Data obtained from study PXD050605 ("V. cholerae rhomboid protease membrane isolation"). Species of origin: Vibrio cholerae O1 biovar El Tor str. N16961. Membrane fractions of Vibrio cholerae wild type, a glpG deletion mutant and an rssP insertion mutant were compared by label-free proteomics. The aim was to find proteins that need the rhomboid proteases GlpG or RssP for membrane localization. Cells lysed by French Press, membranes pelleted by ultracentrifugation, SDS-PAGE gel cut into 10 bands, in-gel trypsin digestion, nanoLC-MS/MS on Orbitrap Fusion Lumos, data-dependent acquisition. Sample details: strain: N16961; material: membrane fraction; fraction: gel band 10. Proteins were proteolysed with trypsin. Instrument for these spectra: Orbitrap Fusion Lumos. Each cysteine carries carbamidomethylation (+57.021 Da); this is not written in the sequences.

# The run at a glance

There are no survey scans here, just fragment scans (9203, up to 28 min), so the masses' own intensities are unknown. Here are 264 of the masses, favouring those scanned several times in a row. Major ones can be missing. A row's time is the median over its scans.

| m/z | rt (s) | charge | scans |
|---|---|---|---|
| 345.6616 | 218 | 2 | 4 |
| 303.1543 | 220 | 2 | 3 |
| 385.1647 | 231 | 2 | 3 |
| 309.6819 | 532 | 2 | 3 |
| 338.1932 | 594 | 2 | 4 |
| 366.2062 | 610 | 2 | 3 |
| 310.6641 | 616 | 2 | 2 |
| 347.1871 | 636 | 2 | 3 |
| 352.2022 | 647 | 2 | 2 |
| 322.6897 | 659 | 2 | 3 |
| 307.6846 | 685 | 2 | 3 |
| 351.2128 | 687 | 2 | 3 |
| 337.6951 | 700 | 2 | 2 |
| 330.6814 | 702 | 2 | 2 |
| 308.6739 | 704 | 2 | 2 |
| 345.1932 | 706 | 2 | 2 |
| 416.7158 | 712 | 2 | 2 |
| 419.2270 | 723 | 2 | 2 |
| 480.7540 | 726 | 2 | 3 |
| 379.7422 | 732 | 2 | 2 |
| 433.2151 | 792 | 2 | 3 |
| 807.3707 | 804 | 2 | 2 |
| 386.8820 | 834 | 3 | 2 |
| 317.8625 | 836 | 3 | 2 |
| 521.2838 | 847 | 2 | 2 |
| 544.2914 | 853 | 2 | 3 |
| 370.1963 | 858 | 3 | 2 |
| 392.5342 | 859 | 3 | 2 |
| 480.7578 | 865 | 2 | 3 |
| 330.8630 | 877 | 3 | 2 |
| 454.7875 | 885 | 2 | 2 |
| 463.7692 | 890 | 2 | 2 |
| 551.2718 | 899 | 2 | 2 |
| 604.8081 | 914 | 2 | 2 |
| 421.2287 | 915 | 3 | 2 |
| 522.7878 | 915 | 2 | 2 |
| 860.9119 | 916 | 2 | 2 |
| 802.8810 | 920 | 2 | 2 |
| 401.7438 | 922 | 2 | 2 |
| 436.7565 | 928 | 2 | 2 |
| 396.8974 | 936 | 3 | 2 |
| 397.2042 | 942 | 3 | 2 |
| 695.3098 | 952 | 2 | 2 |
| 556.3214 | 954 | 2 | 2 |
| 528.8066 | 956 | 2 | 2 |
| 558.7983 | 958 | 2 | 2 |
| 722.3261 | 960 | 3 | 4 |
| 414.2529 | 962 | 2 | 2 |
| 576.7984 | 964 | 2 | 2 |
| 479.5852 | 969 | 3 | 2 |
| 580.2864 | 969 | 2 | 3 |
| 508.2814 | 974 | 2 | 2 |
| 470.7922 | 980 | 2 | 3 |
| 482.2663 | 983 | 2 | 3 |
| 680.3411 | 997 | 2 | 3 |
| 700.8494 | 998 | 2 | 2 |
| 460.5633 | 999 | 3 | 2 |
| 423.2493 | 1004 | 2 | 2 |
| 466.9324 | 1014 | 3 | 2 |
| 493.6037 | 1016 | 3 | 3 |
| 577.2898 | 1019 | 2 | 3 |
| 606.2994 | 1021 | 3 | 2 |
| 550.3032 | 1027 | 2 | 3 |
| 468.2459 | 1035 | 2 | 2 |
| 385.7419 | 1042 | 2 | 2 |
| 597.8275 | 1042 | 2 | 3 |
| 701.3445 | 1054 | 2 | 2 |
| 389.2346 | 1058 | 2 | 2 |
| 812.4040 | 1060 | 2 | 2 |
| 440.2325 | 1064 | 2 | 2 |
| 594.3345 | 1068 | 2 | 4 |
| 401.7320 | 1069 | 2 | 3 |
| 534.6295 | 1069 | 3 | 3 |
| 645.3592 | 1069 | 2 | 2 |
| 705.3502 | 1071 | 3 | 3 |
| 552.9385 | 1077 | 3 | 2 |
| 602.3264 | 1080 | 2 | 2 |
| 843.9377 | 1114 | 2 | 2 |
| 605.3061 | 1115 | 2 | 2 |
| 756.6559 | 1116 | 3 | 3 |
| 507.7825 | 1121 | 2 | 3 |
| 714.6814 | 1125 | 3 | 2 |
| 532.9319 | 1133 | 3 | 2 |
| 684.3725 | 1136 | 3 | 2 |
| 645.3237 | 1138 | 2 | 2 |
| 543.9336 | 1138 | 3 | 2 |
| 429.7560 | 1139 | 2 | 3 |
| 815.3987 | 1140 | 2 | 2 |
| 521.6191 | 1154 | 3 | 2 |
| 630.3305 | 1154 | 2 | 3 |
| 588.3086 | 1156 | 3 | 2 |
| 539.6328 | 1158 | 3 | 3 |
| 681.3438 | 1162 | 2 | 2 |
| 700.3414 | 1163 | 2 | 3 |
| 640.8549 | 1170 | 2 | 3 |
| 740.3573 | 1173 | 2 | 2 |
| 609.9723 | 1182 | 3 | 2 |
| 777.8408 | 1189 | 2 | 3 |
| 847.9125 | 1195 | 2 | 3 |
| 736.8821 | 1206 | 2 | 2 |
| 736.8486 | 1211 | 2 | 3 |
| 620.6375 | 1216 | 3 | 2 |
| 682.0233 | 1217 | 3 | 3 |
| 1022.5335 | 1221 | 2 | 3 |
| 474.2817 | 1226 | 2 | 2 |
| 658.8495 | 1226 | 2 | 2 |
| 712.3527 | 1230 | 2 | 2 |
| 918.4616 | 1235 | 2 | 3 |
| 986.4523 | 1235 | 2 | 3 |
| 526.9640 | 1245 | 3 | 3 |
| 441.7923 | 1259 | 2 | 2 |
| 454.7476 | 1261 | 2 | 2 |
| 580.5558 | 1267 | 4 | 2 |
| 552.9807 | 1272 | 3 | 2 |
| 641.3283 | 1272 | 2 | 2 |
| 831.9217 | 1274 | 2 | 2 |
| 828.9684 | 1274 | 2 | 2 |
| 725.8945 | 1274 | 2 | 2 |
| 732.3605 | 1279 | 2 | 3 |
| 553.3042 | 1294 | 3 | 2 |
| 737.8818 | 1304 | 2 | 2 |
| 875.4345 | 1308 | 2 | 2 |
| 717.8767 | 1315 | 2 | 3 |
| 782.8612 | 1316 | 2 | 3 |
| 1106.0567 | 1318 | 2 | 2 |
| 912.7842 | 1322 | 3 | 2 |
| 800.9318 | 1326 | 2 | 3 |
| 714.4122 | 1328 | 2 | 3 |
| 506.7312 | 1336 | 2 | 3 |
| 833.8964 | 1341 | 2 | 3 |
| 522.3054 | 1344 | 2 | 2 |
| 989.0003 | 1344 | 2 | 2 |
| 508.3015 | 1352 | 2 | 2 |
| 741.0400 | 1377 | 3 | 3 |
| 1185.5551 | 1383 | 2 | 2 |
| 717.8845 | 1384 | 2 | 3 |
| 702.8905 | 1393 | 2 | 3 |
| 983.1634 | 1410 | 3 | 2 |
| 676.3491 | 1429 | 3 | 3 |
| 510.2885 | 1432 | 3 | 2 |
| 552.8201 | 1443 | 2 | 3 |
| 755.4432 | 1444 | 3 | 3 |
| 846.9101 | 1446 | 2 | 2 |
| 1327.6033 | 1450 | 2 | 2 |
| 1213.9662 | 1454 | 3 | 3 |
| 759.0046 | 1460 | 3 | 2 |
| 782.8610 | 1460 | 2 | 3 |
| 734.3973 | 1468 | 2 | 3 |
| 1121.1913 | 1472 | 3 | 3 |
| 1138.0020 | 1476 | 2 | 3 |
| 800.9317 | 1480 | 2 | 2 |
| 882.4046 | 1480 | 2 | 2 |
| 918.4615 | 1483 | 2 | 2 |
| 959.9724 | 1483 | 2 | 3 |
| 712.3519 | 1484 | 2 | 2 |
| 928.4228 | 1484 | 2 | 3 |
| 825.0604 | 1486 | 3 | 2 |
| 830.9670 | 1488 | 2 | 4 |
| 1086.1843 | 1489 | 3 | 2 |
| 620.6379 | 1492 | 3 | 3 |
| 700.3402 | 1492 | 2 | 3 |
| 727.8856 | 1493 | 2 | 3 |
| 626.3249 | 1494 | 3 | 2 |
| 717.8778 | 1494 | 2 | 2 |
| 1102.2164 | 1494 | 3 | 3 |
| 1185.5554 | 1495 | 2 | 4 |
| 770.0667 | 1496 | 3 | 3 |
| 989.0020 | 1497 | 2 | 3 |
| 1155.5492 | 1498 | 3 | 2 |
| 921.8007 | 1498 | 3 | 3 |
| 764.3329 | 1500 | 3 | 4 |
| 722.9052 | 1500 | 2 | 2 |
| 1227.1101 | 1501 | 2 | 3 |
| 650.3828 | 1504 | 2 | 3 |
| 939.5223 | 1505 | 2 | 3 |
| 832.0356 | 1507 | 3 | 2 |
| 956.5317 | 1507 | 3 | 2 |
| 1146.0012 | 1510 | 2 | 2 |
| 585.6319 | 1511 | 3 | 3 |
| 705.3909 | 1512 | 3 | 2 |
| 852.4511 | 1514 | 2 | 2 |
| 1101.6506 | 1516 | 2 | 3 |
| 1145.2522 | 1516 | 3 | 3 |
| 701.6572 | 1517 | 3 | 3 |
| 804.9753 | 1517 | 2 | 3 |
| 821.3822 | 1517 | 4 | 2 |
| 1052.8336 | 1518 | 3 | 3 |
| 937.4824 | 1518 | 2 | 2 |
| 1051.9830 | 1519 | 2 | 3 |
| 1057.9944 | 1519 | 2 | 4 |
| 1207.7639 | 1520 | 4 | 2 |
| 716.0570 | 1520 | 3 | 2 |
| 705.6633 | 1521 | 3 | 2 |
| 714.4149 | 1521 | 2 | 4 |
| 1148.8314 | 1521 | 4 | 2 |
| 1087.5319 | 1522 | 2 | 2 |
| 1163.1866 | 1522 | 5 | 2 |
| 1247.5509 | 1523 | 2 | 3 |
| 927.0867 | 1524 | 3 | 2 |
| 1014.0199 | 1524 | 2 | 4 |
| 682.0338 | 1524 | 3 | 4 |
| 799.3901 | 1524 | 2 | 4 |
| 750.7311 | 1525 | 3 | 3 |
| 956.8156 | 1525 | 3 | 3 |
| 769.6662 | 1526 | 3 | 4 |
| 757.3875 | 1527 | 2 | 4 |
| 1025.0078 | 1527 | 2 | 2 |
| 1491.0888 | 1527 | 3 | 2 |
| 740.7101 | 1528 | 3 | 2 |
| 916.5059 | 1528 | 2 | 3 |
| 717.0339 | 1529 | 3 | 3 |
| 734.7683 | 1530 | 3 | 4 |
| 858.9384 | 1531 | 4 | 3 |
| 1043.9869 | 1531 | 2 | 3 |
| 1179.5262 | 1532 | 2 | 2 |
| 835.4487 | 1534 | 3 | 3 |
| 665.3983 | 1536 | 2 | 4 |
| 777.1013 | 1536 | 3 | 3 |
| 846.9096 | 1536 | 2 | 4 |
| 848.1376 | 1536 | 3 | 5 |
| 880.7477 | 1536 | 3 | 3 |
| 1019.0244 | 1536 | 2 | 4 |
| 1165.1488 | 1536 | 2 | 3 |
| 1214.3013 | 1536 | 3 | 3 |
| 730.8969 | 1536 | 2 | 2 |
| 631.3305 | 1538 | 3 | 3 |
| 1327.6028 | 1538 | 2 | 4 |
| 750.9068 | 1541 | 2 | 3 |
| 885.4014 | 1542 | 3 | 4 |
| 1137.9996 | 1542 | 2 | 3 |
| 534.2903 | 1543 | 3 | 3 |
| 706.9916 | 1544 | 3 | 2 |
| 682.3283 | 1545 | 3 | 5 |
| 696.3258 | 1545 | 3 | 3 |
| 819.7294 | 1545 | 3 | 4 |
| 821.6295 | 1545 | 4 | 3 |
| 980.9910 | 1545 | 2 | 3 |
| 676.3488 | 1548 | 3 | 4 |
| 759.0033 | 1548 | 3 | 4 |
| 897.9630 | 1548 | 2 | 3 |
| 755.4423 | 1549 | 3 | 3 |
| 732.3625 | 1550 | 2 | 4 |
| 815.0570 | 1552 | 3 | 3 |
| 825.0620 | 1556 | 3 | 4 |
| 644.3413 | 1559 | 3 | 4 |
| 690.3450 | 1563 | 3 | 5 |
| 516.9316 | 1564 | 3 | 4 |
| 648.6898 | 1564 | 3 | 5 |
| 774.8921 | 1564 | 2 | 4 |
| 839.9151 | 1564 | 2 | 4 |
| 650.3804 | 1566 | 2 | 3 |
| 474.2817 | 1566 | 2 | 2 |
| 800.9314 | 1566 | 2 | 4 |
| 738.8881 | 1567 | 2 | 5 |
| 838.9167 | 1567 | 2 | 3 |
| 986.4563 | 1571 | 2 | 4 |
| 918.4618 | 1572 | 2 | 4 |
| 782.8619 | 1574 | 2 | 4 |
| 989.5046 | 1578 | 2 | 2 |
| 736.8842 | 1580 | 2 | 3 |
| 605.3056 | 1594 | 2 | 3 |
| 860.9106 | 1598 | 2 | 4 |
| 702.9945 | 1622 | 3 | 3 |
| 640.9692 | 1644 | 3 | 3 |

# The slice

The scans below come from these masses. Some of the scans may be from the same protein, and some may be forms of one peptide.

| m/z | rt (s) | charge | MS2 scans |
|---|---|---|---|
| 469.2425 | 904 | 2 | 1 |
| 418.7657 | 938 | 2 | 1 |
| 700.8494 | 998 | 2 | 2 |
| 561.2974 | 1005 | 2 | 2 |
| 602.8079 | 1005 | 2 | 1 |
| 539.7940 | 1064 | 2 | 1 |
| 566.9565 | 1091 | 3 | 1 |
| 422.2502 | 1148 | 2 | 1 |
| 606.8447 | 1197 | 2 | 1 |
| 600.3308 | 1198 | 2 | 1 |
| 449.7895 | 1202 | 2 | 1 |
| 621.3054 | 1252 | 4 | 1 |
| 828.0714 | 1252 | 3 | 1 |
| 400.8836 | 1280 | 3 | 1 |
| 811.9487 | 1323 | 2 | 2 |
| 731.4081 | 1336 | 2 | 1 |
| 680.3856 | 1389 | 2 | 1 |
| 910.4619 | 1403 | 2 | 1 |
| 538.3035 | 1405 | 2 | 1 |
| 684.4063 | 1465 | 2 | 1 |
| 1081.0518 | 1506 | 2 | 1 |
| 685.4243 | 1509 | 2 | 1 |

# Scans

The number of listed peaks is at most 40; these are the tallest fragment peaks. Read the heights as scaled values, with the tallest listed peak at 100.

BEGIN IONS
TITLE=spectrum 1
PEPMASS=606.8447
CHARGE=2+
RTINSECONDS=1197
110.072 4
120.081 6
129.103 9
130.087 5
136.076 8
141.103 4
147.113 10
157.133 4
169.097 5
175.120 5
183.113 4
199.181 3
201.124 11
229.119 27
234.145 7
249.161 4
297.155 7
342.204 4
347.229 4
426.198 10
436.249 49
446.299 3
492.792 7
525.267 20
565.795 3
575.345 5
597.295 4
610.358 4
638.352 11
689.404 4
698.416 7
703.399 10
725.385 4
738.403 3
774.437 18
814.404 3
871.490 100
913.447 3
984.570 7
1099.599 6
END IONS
Plausible peptides: {"LDIPAQEVISK": "99%"}
Protein: Protein QmcA (VC_0976, Q9KTC6)
Peak annotations: 129.103 -> y1-H2O, 130.087 -> y1-NH3, 141.103 -> int(PA-CO), 147.113 -> y1, 169.097 -> int(PA), 201.124 -> a2, 229.119 -> b2, 234.145 -> y2, 297.155 -> int(PAQ), 342.204 -> b3, 347.229 -> y3, 426.198 -> int(PAQE), 436.249 -> y8 2+, 446.299 -> y4, 492.792 -> y9 2+, 525.267 -> int(PAQEV), 575.345 -> y5, 610.358 -> a6, 638.352 -> b6, 703.399 -> y6, 774.437 -> y7, 871.490 -> y8, 984.570 -> y9, 1099.599 -> y10

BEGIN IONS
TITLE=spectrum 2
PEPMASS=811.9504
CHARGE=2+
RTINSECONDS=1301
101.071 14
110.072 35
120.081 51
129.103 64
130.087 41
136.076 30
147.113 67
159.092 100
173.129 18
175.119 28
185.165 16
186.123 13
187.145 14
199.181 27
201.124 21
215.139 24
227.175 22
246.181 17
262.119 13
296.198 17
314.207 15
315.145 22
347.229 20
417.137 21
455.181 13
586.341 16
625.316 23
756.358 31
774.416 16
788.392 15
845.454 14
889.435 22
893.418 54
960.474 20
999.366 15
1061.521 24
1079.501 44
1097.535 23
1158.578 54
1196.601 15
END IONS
Plausible peptides: {"LLSIVDHATSPWGVK": "98%"}
Protein: Protein QmcA (VC_0976, Q9KTC6)
Peak annotations: 110.072 -> Imm-H, 129.103 -> y1-H2O, 130.087 -> y1-NH3, 147.113 -> y1, 159.092 -> Imm-W, 199.181 -> a2, 227.175 -> b2, 246.181 -> y2, 296.198 -> b3-H2O, 314.207 -> b3, 586.341 -> y5, 774.416 -> y7, 845.454 -> y8, 1097.535 -> y10, 1196.601 -> y11

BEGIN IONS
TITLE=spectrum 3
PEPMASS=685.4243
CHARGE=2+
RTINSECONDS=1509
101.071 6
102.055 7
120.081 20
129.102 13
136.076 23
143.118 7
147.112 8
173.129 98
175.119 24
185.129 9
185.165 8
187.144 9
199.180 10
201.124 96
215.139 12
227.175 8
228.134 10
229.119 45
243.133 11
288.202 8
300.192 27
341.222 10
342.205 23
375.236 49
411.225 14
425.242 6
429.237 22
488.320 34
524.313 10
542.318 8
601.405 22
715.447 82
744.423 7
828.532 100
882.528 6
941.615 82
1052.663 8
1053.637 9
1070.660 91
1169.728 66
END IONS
Plausible peptides: {"SIVELLNLISLR": "99%"}
Protein: Uncharacterized protein (VC_A0002, Q9KNG2)
Peak annotations: 102.055 -> Imm-E, 173.129 -> a2, 175.119 -> y1, 199.180 -> int(LL-CO), 201.124 -> b2, 215.139 -> int(EL-CO), 227.175 -> int(LL), 228.134 -> int(LN), 229.119 -> int(VE), 243.133 -> int(EL), 288.202 -> y2, 300.192 -> b3, 341.222 -> int(LLN), 342.205 -> int(IVE), 375.236 -> y3, 411.225 -> b4-H2O, 429.237 -> b4, 488.320 -> y4, 524.313 -> b5-H2O, 542.318 -> b5, 601.405 -> y5, 715.447 -> y6, 828.532 -> y7, 882.528 -> b8, 941.615 -> y8, 1053.637 -> y9-NH3, 1070.660 -> y9, 1169.728 -> y10

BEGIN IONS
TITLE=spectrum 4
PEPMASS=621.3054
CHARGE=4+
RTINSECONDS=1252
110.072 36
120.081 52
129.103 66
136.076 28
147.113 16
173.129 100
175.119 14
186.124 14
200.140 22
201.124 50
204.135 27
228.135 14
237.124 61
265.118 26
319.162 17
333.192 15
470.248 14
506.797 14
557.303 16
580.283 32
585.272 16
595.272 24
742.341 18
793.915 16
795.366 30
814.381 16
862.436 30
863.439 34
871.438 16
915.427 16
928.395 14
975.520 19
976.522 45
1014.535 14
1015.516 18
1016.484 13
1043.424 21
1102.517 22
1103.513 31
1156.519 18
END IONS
Plausible peptides: {"GKEQHISIPAHQIDADFFEDGK": "99%"}
Protein: Glutamine synthetase (glnAv, Q9KNJ2)
Peak annotations: 110.072 -> Imm-H, 120.081 -> Imm-F, 129.103 -> y1-H2O, 147.113 -> y1, 186.124 -> b2, 204.135 -> y2, 319.162 -> y3, 580.283 -> b5, 595.272 -> y5, 742.341 -> y6, 795.366 -> y14 2+, 928.395 -> y8, 1043.424 -> y9, 1156.519 -> y10

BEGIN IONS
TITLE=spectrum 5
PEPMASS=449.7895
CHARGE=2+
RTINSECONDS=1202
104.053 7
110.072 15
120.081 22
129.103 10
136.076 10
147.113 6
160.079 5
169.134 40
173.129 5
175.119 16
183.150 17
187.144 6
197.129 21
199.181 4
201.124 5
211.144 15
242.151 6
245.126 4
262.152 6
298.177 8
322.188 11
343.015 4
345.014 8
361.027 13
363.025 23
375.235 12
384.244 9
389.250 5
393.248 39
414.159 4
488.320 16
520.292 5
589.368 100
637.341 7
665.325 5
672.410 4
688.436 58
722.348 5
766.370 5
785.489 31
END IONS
Plausible peptides: {"LPVTILSR": "99%"}
Protein: DNA polymerase III subunit gamma/tau (dnaX, Q9KT51)
Peak annotations: 169.134 -> int(PV-CO), 173.129 -> int(VT-CO), 175.119 -> y1, 183.150 -> a2, 197.129 -> int(PV), 201.124 -> int(VT), 211.144 -> b2, 245.126 -> y2-NH3, 262.152 -> y2, 298.177 -> int(PVT), 375.235 -> y3, 384.244 -> y7-H2O 2+, 393.248 -> y7 2+, 488.320 -> y4, 589.368 -> y5, 688.436 -> y6, 785.489 -> y7

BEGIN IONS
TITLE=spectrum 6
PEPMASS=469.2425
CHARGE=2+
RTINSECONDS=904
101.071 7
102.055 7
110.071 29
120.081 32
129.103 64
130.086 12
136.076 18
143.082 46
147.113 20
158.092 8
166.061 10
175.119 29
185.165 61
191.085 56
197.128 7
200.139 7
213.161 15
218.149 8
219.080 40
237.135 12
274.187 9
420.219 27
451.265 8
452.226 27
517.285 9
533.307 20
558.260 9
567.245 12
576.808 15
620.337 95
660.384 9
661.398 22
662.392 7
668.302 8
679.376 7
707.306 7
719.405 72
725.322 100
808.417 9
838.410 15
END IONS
Plausible peptides: {"SMVSISGTR": "99%"}
Protein: Uncharacterized protein (VC_A0002, Q9KNG2)
Peak annotations: 158.092 -> y1-NH3, 175.119 -> y1, 191.085 -> a2, 219.080 -> b2, 420.219 -> y4, 533.307 -> y5, 620.337 -> y6, 719.405 -> y7

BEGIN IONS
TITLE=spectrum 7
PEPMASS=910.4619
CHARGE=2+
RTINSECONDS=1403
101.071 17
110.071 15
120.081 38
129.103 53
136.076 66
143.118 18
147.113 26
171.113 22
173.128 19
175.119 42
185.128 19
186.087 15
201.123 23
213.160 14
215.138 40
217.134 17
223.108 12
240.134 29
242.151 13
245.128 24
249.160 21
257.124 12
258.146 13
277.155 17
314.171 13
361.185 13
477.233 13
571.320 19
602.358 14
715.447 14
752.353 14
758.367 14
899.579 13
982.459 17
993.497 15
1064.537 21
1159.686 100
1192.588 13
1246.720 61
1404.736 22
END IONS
Plausible peptides: {"VAESLQQALQYLDADR": "90%"}
Protein: Glutamine synthetase (glnAv, Q9KNJ2)
Peak annotations: 101.071 -> Imm-Q, 136.076 -> Imm-Y, 143.118 -> a2, 171.113 -> b2, 175.119 -> y1, 361.185 -> y3, 752.353 -> y6, 993.497 -> y8, 1064.537 -> y9, 1192.588 -> y10

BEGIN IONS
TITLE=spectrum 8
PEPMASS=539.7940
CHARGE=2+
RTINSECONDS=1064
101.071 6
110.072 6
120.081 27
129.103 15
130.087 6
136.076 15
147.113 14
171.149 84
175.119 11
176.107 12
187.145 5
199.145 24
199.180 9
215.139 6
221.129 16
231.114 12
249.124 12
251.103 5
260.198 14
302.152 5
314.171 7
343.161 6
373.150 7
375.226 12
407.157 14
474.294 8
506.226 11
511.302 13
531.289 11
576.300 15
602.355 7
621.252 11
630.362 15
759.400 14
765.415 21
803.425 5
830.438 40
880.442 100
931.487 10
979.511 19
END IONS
Plausible peptides: {"VVDYQVDIK": "99%"}
Protein: Uncharacterized protein (VC_A0002, Q9KNG2)
Peak annotations: 101.071 -> Imm-Q, 129.103 -> y1-H2O, 130.087 -> y1-NH3, 136.076 -> Imm-Y, 147.113 -> y1, 171.149 -> a2, 199.145 -> b2, 260.198 -> y2, 314.171 -> b3, 343.161 -> int(QVD), 375.226 -> y3, 407.157 -> int(DYQ), 474.294 -> y4, 506.226 -> int(VDYQ), 602.355 -> y5, 765.415 -> y6, 880.442 -> y7, 979.511 -> y8

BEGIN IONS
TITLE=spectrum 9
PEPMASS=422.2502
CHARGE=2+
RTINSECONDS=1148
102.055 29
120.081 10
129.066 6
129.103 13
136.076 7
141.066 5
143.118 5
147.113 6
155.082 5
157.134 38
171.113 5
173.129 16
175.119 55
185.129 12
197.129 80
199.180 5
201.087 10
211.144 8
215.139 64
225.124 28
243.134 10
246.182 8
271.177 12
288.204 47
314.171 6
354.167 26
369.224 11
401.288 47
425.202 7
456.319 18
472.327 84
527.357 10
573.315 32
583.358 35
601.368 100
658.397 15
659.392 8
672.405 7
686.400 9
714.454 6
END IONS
Plausible peptides: {"ELEALIR": "95%", "EIEALLR": "5%"}
These differ only by I and L, which have the same mass.
Protein: Ribosomal large subunit pseudouridine synthase B (rluB, Q9KSS7)
Peak annotations (top candidate): 102.055 -> a1, 157.134 -> int(AL-CO), 175.119 -> y1, 185.129 -> int(AL), 201.087 -> int(EA), 215.139 -> a2, 225.124 -> b2-H2O, 243.134 -> b2, 271.177 -> y2-NH3, 288.204 -> y2, 314.171 -> int(LEA), 354.167 -> b3-H2O, 401.288 -> y3, 425.202 -> b4-H2O, 472.327 -> y4, 583.358 -> y5-H2O, 601.368 -> y5, 714.454 -> y6

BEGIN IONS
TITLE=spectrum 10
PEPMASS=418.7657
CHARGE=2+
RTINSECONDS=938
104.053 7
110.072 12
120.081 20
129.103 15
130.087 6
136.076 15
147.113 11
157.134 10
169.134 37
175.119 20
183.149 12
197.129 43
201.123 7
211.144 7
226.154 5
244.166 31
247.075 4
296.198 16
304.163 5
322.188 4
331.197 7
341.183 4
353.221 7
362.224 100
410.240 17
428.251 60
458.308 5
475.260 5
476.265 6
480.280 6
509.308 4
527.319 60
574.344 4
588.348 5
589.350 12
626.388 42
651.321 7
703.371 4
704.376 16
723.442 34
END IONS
Plausible peptides: {"IPVVPSPK": "99%"}
Protein: Glutamine synthetase (glnAv, Q9KNJ2)
Peak annotations: 129.103 -> y1-H2O, 130.087 -> y1-NH3, 147.113 -> y1, 169.134 -> int(PV-CO), 183.149 -> a2, 197.129 -> int(PV), 211.144 -> b2, 226.154 -> y2-H2O, 244.166 -> y2, 296.198 -> int(PVV), 331.197 -> y3, 353.221 -> y7-H2O 2+, 362.224 -> y7 2+, 410.240 -> y4-H2O, 428.251 -> y4, 480.280 -> int(PVVPS), 509.308 -> y5-H2O, 527.319 -> y5, 626.388 -> y6, 723.442 -> y7

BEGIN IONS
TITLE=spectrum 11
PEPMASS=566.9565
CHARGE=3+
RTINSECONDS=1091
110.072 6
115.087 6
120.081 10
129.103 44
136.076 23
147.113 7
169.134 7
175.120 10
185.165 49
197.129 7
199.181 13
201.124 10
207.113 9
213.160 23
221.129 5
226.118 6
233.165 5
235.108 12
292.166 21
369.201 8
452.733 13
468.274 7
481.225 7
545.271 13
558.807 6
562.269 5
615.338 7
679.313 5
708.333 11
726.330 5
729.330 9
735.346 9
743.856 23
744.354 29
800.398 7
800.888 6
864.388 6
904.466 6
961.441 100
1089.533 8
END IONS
Plausible peptides: {"VLAYYKPEGELCTR": "99%"}
Protein: Ribosomal large subunit pseudouridine synthase B (rluB, Q9KSS7)
Peak annotations: 136.076 -> Imm-Y, 175.120 -> y1, 185.165 -> a2, 207.113 -> int(AY-CO), 213.160 -> b2, 235.108 -> int(AY), 292.166 -> int(YK), 481.225 -> y8 2+, 545.271 -> y9 2+, 708.333 -> y11 2+, 735.346 -> y6, 743.856 -> y12 2+, 744.354 -> y12 2+ 13C, 800.398 -> y13 2+, 864.388 -> y7, 961.441 -> y8, 1089.533 -> y9

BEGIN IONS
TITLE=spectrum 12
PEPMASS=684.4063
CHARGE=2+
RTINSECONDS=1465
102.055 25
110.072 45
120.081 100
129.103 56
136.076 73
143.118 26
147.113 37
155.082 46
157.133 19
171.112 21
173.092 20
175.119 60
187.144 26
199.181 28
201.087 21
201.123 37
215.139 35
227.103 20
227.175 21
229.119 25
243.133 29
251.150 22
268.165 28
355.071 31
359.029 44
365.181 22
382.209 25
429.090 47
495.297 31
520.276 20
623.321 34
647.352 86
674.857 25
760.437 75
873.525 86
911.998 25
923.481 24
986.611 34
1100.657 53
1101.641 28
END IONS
Plausible peptides: {"PGLNLIIPFIDR": "99%"}
Protein: Protein QmcA (VC_0976, Q9KTC6)
Peak annotations: 120.081 -> Imm-F, 143.118 -> int(GL-CO), 155.082 -> b2, 171.112 -> int(GL), 175.119 -> y1, 199.181 -> int(LI-CO), 201.123 -> int(ID-CO), 227.175 -> int(LI), 229.119 -> int(ID), 268.165 -> b3, 365.181 -> b4-NH3, 382.209 -> b4, 495.297 -> b5, 647.352 -> y5, 760.437 -> y6, 873.525 -> y7, 986.611 -> y8, 1100.657 -> y9

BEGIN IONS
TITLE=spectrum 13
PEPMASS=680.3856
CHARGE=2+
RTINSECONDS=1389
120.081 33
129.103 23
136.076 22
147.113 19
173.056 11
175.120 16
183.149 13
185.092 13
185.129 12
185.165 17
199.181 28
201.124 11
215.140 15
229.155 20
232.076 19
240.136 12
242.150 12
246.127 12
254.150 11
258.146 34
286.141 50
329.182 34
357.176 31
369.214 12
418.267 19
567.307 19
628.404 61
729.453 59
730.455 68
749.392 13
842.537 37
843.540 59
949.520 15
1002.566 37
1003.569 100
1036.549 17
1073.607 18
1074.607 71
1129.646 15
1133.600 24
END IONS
Plausible peptides: {"LIPSSIENALFR": "90%"}
Protein: Toxin HigB-1 (higB-1, Q9KMG5)
Peak annotations: 120.081 -> Imm-F, 175.120 -> y1, 199.181 -> a2, 567.307 -> y10 2+, 749.392 -> y6, 949.520 -> y8, 1036.549 -> y9, 1133.600 -> y10

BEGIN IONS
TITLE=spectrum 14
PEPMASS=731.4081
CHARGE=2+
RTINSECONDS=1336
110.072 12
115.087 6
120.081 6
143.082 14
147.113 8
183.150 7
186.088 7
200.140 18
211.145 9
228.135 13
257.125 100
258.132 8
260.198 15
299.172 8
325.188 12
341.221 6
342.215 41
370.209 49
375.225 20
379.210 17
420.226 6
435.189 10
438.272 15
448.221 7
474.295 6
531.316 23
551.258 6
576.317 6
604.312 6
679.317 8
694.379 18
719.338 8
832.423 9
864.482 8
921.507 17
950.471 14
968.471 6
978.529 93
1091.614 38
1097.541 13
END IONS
Plausible peptides: no reliable match
A peptide near this m/z would explain some peaks: AANLIGGGLYGVDLK/2 at m/z 730.91, with 143.082 -> b2, 147.113 -> y1, 257.125 -> b3, 260.198 -> y2, 370.209 -> b4, 375.225 -> y3, 474.295 -> y4, 531.316 -> y5, 694.379 -> y6, 864.482 -> y8, 921.507 -> y9, 978.529 -> y10, 1091.614 -> y11

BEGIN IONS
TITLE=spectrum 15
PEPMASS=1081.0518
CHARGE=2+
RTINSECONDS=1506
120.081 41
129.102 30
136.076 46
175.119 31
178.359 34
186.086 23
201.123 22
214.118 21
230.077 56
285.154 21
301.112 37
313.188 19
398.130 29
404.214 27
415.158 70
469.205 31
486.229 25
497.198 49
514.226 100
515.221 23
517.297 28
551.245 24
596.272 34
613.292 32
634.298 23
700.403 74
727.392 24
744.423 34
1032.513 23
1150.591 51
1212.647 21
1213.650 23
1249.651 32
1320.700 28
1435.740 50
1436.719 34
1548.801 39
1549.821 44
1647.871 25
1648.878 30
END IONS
Plausible peptides: {"DNANVVIDAVCFVQVIDAAK": "99%"}
Protein: Protein QmcA (VC_0976, Q9KTC6)
Peak annotations: 120.081 -> Imm-F, 129.102 -> y1-H2O, 186.086 -> int(NA), 201.123 -> y2-NH3, 214.118 -> int(NV), 230.077 -> b2, 285.154 -> int(ANV), 301.112 -> b3, 313.188 -> int(NVV), 398.130 -> b4-NH3, 404.214 -> y4, 415.158 -> b4, 486.229 -> a5, 497.198 -> b5-NH3, 514.226 -> b5, 517.297 -> y5, 596.272 -> b6-NH3, 613.292 -> b6, 727.392 -> y7-NH3, 744.423 -> y7, 1150.591 -> y10, 1249.651 -> y11, 1320.700 -> y12, 1435.740 -> y13, 1548.801 -> y14, 1647.871 -> y15, 1648.878 -> y15 13C

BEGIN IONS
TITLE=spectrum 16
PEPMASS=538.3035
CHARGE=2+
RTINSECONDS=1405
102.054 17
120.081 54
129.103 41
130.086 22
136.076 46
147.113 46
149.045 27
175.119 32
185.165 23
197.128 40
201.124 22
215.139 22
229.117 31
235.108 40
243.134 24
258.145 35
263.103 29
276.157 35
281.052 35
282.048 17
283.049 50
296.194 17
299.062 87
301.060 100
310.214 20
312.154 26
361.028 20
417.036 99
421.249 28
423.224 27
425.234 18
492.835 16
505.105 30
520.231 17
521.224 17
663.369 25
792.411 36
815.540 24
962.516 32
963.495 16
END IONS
Plausible peptides: {"IGIEMLMLR": "90%"}
Protein: DNA polymerase III subunit gamma/tau (dnaX, Q9KT51)
Peak annotations: 102.054 -> Imm-E, 175.119 -> y1, 663.369 -> y5, 792.411 -> y6, 962.516 -> y8

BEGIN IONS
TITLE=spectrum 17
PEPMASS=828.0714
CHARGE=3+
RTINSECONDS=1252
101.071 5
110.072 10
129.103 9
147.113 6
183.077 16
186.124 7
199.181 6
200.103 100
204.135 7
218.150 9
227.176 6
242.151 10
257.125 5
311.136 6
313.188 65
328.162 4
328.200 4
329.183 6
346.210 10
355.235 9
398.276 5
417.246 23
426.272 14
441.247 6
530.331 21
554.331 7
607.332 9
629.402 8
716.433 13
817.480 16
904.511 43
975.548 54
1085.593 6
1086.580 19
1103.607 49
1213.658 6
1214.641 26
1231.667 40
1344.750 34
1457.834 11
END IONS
Same neutral mass as scan 4, at another charge and at about the same time. The peaks in common include scan 4's b2, y1 and y2.
Plausible peptides: {"GKEQHISIPAHQIDADFFEDGK": "60%"}
Protein: Glutamine synthetase (glnAv, Q9KNJ2), if the peptide is right
Peak annotations: 101.071 -> Imm-Q, 110.072 -> Imm-H, 129.103 -> y1-H2O, 147.113 -> y1, 186.124 -> b2, 204.135 -> y2
Probably co-isolated: AQILQQASTSVLAQAK/2 at m/z 828.97, with 200.103 -> b2, 218.150 -> y2, 313.188 -> b3, 346.210 -> y3, 417.246 -> y4, 426.272 -> b4, 530.331 -> y5, 554.331 -> b5, 629.402 -> y6, 716.433 -> y7, 817.480 -> y8, 904.511 -> y9, 975.548 -> y10, 1103.607 -> y11, 1231.667 -> y12, 1344.750 -> y13, 1457.834 -> y14

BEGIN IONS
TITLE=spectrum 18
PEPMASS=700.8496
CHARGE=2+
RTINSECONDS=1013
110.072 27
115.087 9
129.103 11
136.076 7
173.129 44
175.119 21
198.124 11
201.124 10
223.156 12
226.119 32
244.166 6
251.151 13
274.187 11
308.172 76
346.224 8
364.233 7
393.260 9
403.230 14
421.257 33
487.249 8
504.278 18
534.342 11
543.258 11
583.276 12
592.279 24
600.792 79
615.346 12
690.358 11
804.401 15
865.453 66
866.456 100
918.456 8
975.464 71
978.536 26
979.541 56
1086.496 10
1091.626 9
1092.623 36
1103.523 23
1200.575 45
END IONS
Plausible peptides: {"TVPQGNNWTVER": "99%"}
Protein: Protein QmcA (VC_0976, Q9KTC6)
Peak annotations: 173.129 -> a2, 175.119 -> y1, 198.124 -> int(PQ-CO), 201.124 -> b2, 226.119 -> int(PQ), 403.230 -> y3, 487.249 -> y4-NH3, 504.278 -> y4, 543.258 -> y9-H2O 2+, 592.279 -> y10-NH3 2+, 600.792 -> y10 2+, 690.358 -> y5, 804.401 -> y6, 975.464 -> y8, 1086.496 -> y9-NH3, 1103.523 -> y9, 1200.575 -> y10
Probably co-isolated: VAHIIPLHDEVR/2 at m/z 699.90, with 274.187 -> y2, 308.172 -> b3, 421.257 -> b4, 534.342 -> b5, 865.453 -> y7, 978.536 -> y8, 1091.626 -> y9

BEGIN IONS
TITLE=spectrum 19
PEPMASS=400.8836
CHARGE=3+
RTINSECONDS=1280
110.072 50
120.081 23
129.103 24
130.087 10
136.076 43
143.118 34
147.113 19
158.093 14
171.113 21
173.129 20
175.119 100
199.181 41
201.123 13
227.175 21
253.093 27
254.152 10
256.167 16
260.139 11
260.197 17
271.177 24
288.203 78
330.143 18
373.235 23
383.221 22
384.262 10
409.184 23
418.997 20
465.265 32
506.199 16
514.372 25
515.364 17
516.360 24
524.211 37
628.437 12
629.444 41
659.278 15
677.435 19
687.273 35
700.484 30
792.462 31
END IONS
Plausible peptides: {"N(+0.98)GVHDYLLIR": "98%"}
Protein: Succinate dehydrogenase hydrophobic membrane anchor subunit (VC_2090, Q9KQB0)
Peak annotations: 110.072 -> Imm-H, 136.076 -> Imm-Y, 158.093 -> y1-NH3, 175.119 -> y1, 199.181 -> int(LL-CO), 227.175 -> int(LL), 253.093 -> int(HD), 271.177 -> y2-NH3, 288.203 -> y2, 384.262 -> y3-NH3, 409.184 -> b4, 465.265 -> y7 2+, 506.199 -> b5-H2O, 514.372 -> y4, 524.211 -> b5, 659.278 -> a6, 677.435 -> y5, 687.273 -> b6, 792.462 -> y6

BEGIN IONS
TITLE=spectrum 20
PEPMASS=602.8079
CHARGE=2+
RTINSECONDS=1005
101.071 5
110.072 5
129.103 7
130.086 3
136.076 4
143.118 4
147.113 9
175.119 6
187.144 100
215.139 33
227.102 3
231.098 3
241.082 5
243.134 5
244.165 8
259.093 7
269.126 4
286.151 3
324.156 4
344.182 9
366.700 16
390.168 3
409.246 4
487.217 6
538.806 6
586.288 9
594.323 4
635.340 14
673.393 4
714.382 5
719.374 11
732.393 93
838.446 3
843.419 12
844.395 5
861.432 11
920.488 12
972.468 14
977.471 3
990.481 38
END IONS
Plausible peptides: {"TLEEPPEYVK": "99%"}
Protein: DNA polymerase III subunit gamma/tau (dnaX, Q9KT51)
Peak annotations: 129.103 -> y1-H2O, 130.086 -> y1-NH3, 136.076 -> Imm-Y, 147.113 -> y1, 187.144 -> a2, 215.139 -> b2, 227.102 -> int(EP), 231.098 -> int(EE-CO), 241.082 -> int(EE-H2O), 243.134 -> int(LE), 259.093 -> int(EE), 324.156 -> int(EPP), 344.182 -> b3, 366.700 -> y6 2+, 390.168 -> int(PEY), 409.246 -> y3, 487.217 -> int(PPEY), 586.288 -> int(PPEYV), 635.340 -> y5, 714.382 -> y6-H2O, 732.393 -> y6, 843.419 -> y7-H2O, 861.432 -> y7, 972.468 -> y8-H2O, 990.481 -> y8

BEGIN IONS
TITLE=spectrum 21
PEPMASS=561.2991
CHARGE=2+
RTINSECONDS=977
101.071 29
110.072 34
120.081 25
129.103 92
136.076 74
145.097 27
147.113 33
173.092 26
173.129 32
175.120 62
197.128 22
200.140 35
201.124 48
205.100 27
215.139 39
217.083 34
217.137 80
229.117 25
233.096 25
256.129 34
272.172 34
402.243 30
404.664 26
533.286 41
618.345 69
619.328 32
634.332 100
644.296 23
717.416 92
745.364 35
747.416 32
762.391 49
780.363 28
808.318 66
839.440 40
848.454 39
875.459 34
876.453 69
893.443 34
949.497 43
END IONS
Plausible peptides: {"ATTMVSEAIAK": "99%"}
Protein: Protein QmcA (VC_0976, Q9KTC6)
Peak annotations: 129.103 -> y1-H2O, 145.097 -> a2, 147.113 -> y1, 173.092 -> b2, 200.140 -> y2-H2O, 201.124 -> y2-NH3, 256.129 -> b3-H2O, 618.345 -> y6, 717.416 -> y7, 848.454 -> y8, 949.497 -> y9
Probably co-isolated: THHSTDEIQTMINR/3 at m/z 561.60, with 175.120 -> y1, 533.286 -> y4, 634.332 -> y5, 762.391 -> y6, 808.318 -> b7

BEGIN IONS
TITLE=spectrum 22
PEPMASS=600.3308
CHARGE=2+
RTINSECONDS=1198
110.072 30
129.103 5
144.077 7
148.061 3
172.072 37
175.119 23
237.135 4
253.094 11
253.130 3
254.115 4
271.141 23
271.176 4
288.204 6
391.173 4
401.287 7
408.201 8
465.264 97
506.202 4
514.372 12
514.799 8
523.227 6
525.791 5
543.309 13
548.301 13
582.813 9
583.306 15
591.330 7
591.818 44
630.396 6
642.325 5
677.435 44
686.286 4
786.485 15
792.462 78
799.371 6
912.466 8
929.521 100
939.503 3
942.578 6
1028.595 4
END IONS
Relative to scan 19, this peptide measures about 0.98 Da lighter. The peaks in common include that scan's y1, y2, y4, y5, y6 and y7 2+. Moved by the same mass: scan 19's b4 to 408.201, b5 to 523.227, b6 to 686.286.
Plausible peptides: {"NGVHDYLLIR": "99%"}
Protein: Succinate dehydrogenase hydrophobic membrane anchor subunit (VC_2090, Q9KQB0)
Peak annotations: 110.072 -> Imm-H, 144.077 -> a2, 172.072 -> b2, 175.119 -> y1, 237.135 -> int(VH), 253.094 -> int(HD), 253.130 -> b3-H2O, 254.115 -> b3-NH3, 271.141 -> b3, 271.176 -> y2-NH3, 288.204 -> y2, 391.173 -> b4-NH3, 401.287 -> y3, 408.201 -> b4, 465.264 -> y7 2+, 506.202 -> b5-NH3, 514.372 -> y4, 514.799 -> y8 2+, 523.227 -> b5, 543.309 -> y9 2+, 591.330 -> precursor-H2O 2+, 591.818 -> precursor-NH3 2+, 677.435 -> y5, 686.286 -> b6, 792.462 -> y6, 799.371 -> b7, 912.466 -> b8, 929.521 -> y7, 1028.595 -> y8

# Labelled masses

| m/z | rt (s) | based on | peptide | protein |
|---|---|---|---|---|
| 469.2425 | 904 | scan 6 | SMVSISGTR | Uncharacterized protein (Q9KNG2) |
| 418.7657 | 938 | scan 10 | IPVVPSPK | glnAv |
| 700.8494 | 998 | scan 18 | TVPQGNNWTVER | Protein QmcA (Q9KTC6) |
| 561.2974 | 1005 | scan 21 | ATTMVSEAIAK | Protein QmcA (Q9KTC6) |
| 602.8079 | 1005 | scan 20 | TLEEPPEYVK | dnaX |
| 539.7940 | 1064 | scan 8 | VVDYQVDIK | Uncharacterized protein (Q9KNG2) |
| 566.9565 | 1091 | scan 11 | VLAYYKPEGELCTR | rluB |
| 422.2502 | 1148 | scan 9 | ELEALIR | rluB |
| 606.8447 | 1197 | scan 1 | LDIPAQEVISK | Protein QmcA (Q9KTC6) |
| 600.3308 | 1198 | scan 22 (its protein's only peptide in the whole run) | NGVHDYLLIR | Succinate dehydrogenase hydrophobic membrane anchor subunit (Q9KQB0) (rests on one peptide) |
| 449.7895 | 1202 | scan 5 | LPVTILSR | dnaX |
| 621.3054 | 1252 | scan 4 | GKEQHISIPAHQIDADFFEDGK | glnAv |
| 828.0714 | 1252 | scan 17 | GKEQHISIPAHQIDADFFEDGK (uncertain) | glnAv, if the peptide is right |
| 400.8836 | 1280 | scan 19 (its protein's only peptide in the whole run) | N(+0.98)GVHDYLLIR | Succinate dehydrogenase hydrophobic membrane anchor subunit (Q9KQB0) (rests on one peptide) |
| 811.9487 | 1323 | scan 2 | LLSIVDHATSPWGVK | Protein QmcA (Q9KTC6) |
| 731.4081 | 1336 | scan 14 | unknown | - |
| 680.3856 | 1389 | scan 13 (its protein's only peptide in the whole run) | LIPSSIENALFR | higB-1 (rests on one peptide) |
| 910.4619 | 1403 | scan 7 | VAESLQQALQYLDADR | glnAv |
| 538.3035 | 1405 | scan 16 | IGIEMLMLR | dnaX |
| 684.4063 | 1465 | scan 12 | PGLNLIIPFIDR | Protein QmcA (Q9KTC6) |
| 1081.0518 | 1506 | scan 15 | DNANVVIDAVCFVQVIDAAK | Protein QmcA (Q9KTC6) |
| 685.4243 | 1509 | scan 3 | SIVELLNLISLR | Uncharacterized protein (Q9KNG2) |

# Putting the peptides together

- Scans 1, 2, 12, 15, 18 and 21: 6 peptides of Protein QmcA (VC_0976, Q9KTC6). These scans cover residues 26-37, 47-58, 70-100, 143-157 and 239-249 of its 306 residues.
- Scans 3, 6 and 8: 3 peptides of Uncharacterized protein (VC_A0002, Q9KNG2). These scans cover residues 43-54, 201-209 and 455-463 of its 658 residues.
- Scans 4, 7 and 10: 3 peptides of Glutamine synthetase (glnAv, Q9KNJ2). These scans cover residues 27-48, 346-353 and 411-426 of its 469 residues. Scan 17 may belong here too.
- Scans 5, 16 and 20: 3 peptides of DNA polymerase III subunit gamma/tau (dnaX, Q9KT51). These scans cover residues 142-151, 162-169 and 346-354 of its 692 residues.
- Scans 9 and 11: 2 peptides of Ribosomal large subunit pseudouridine synthase B (rluB, Q9KSS7). These scans cover residues 19-25 and 68-81 of its 321 residues.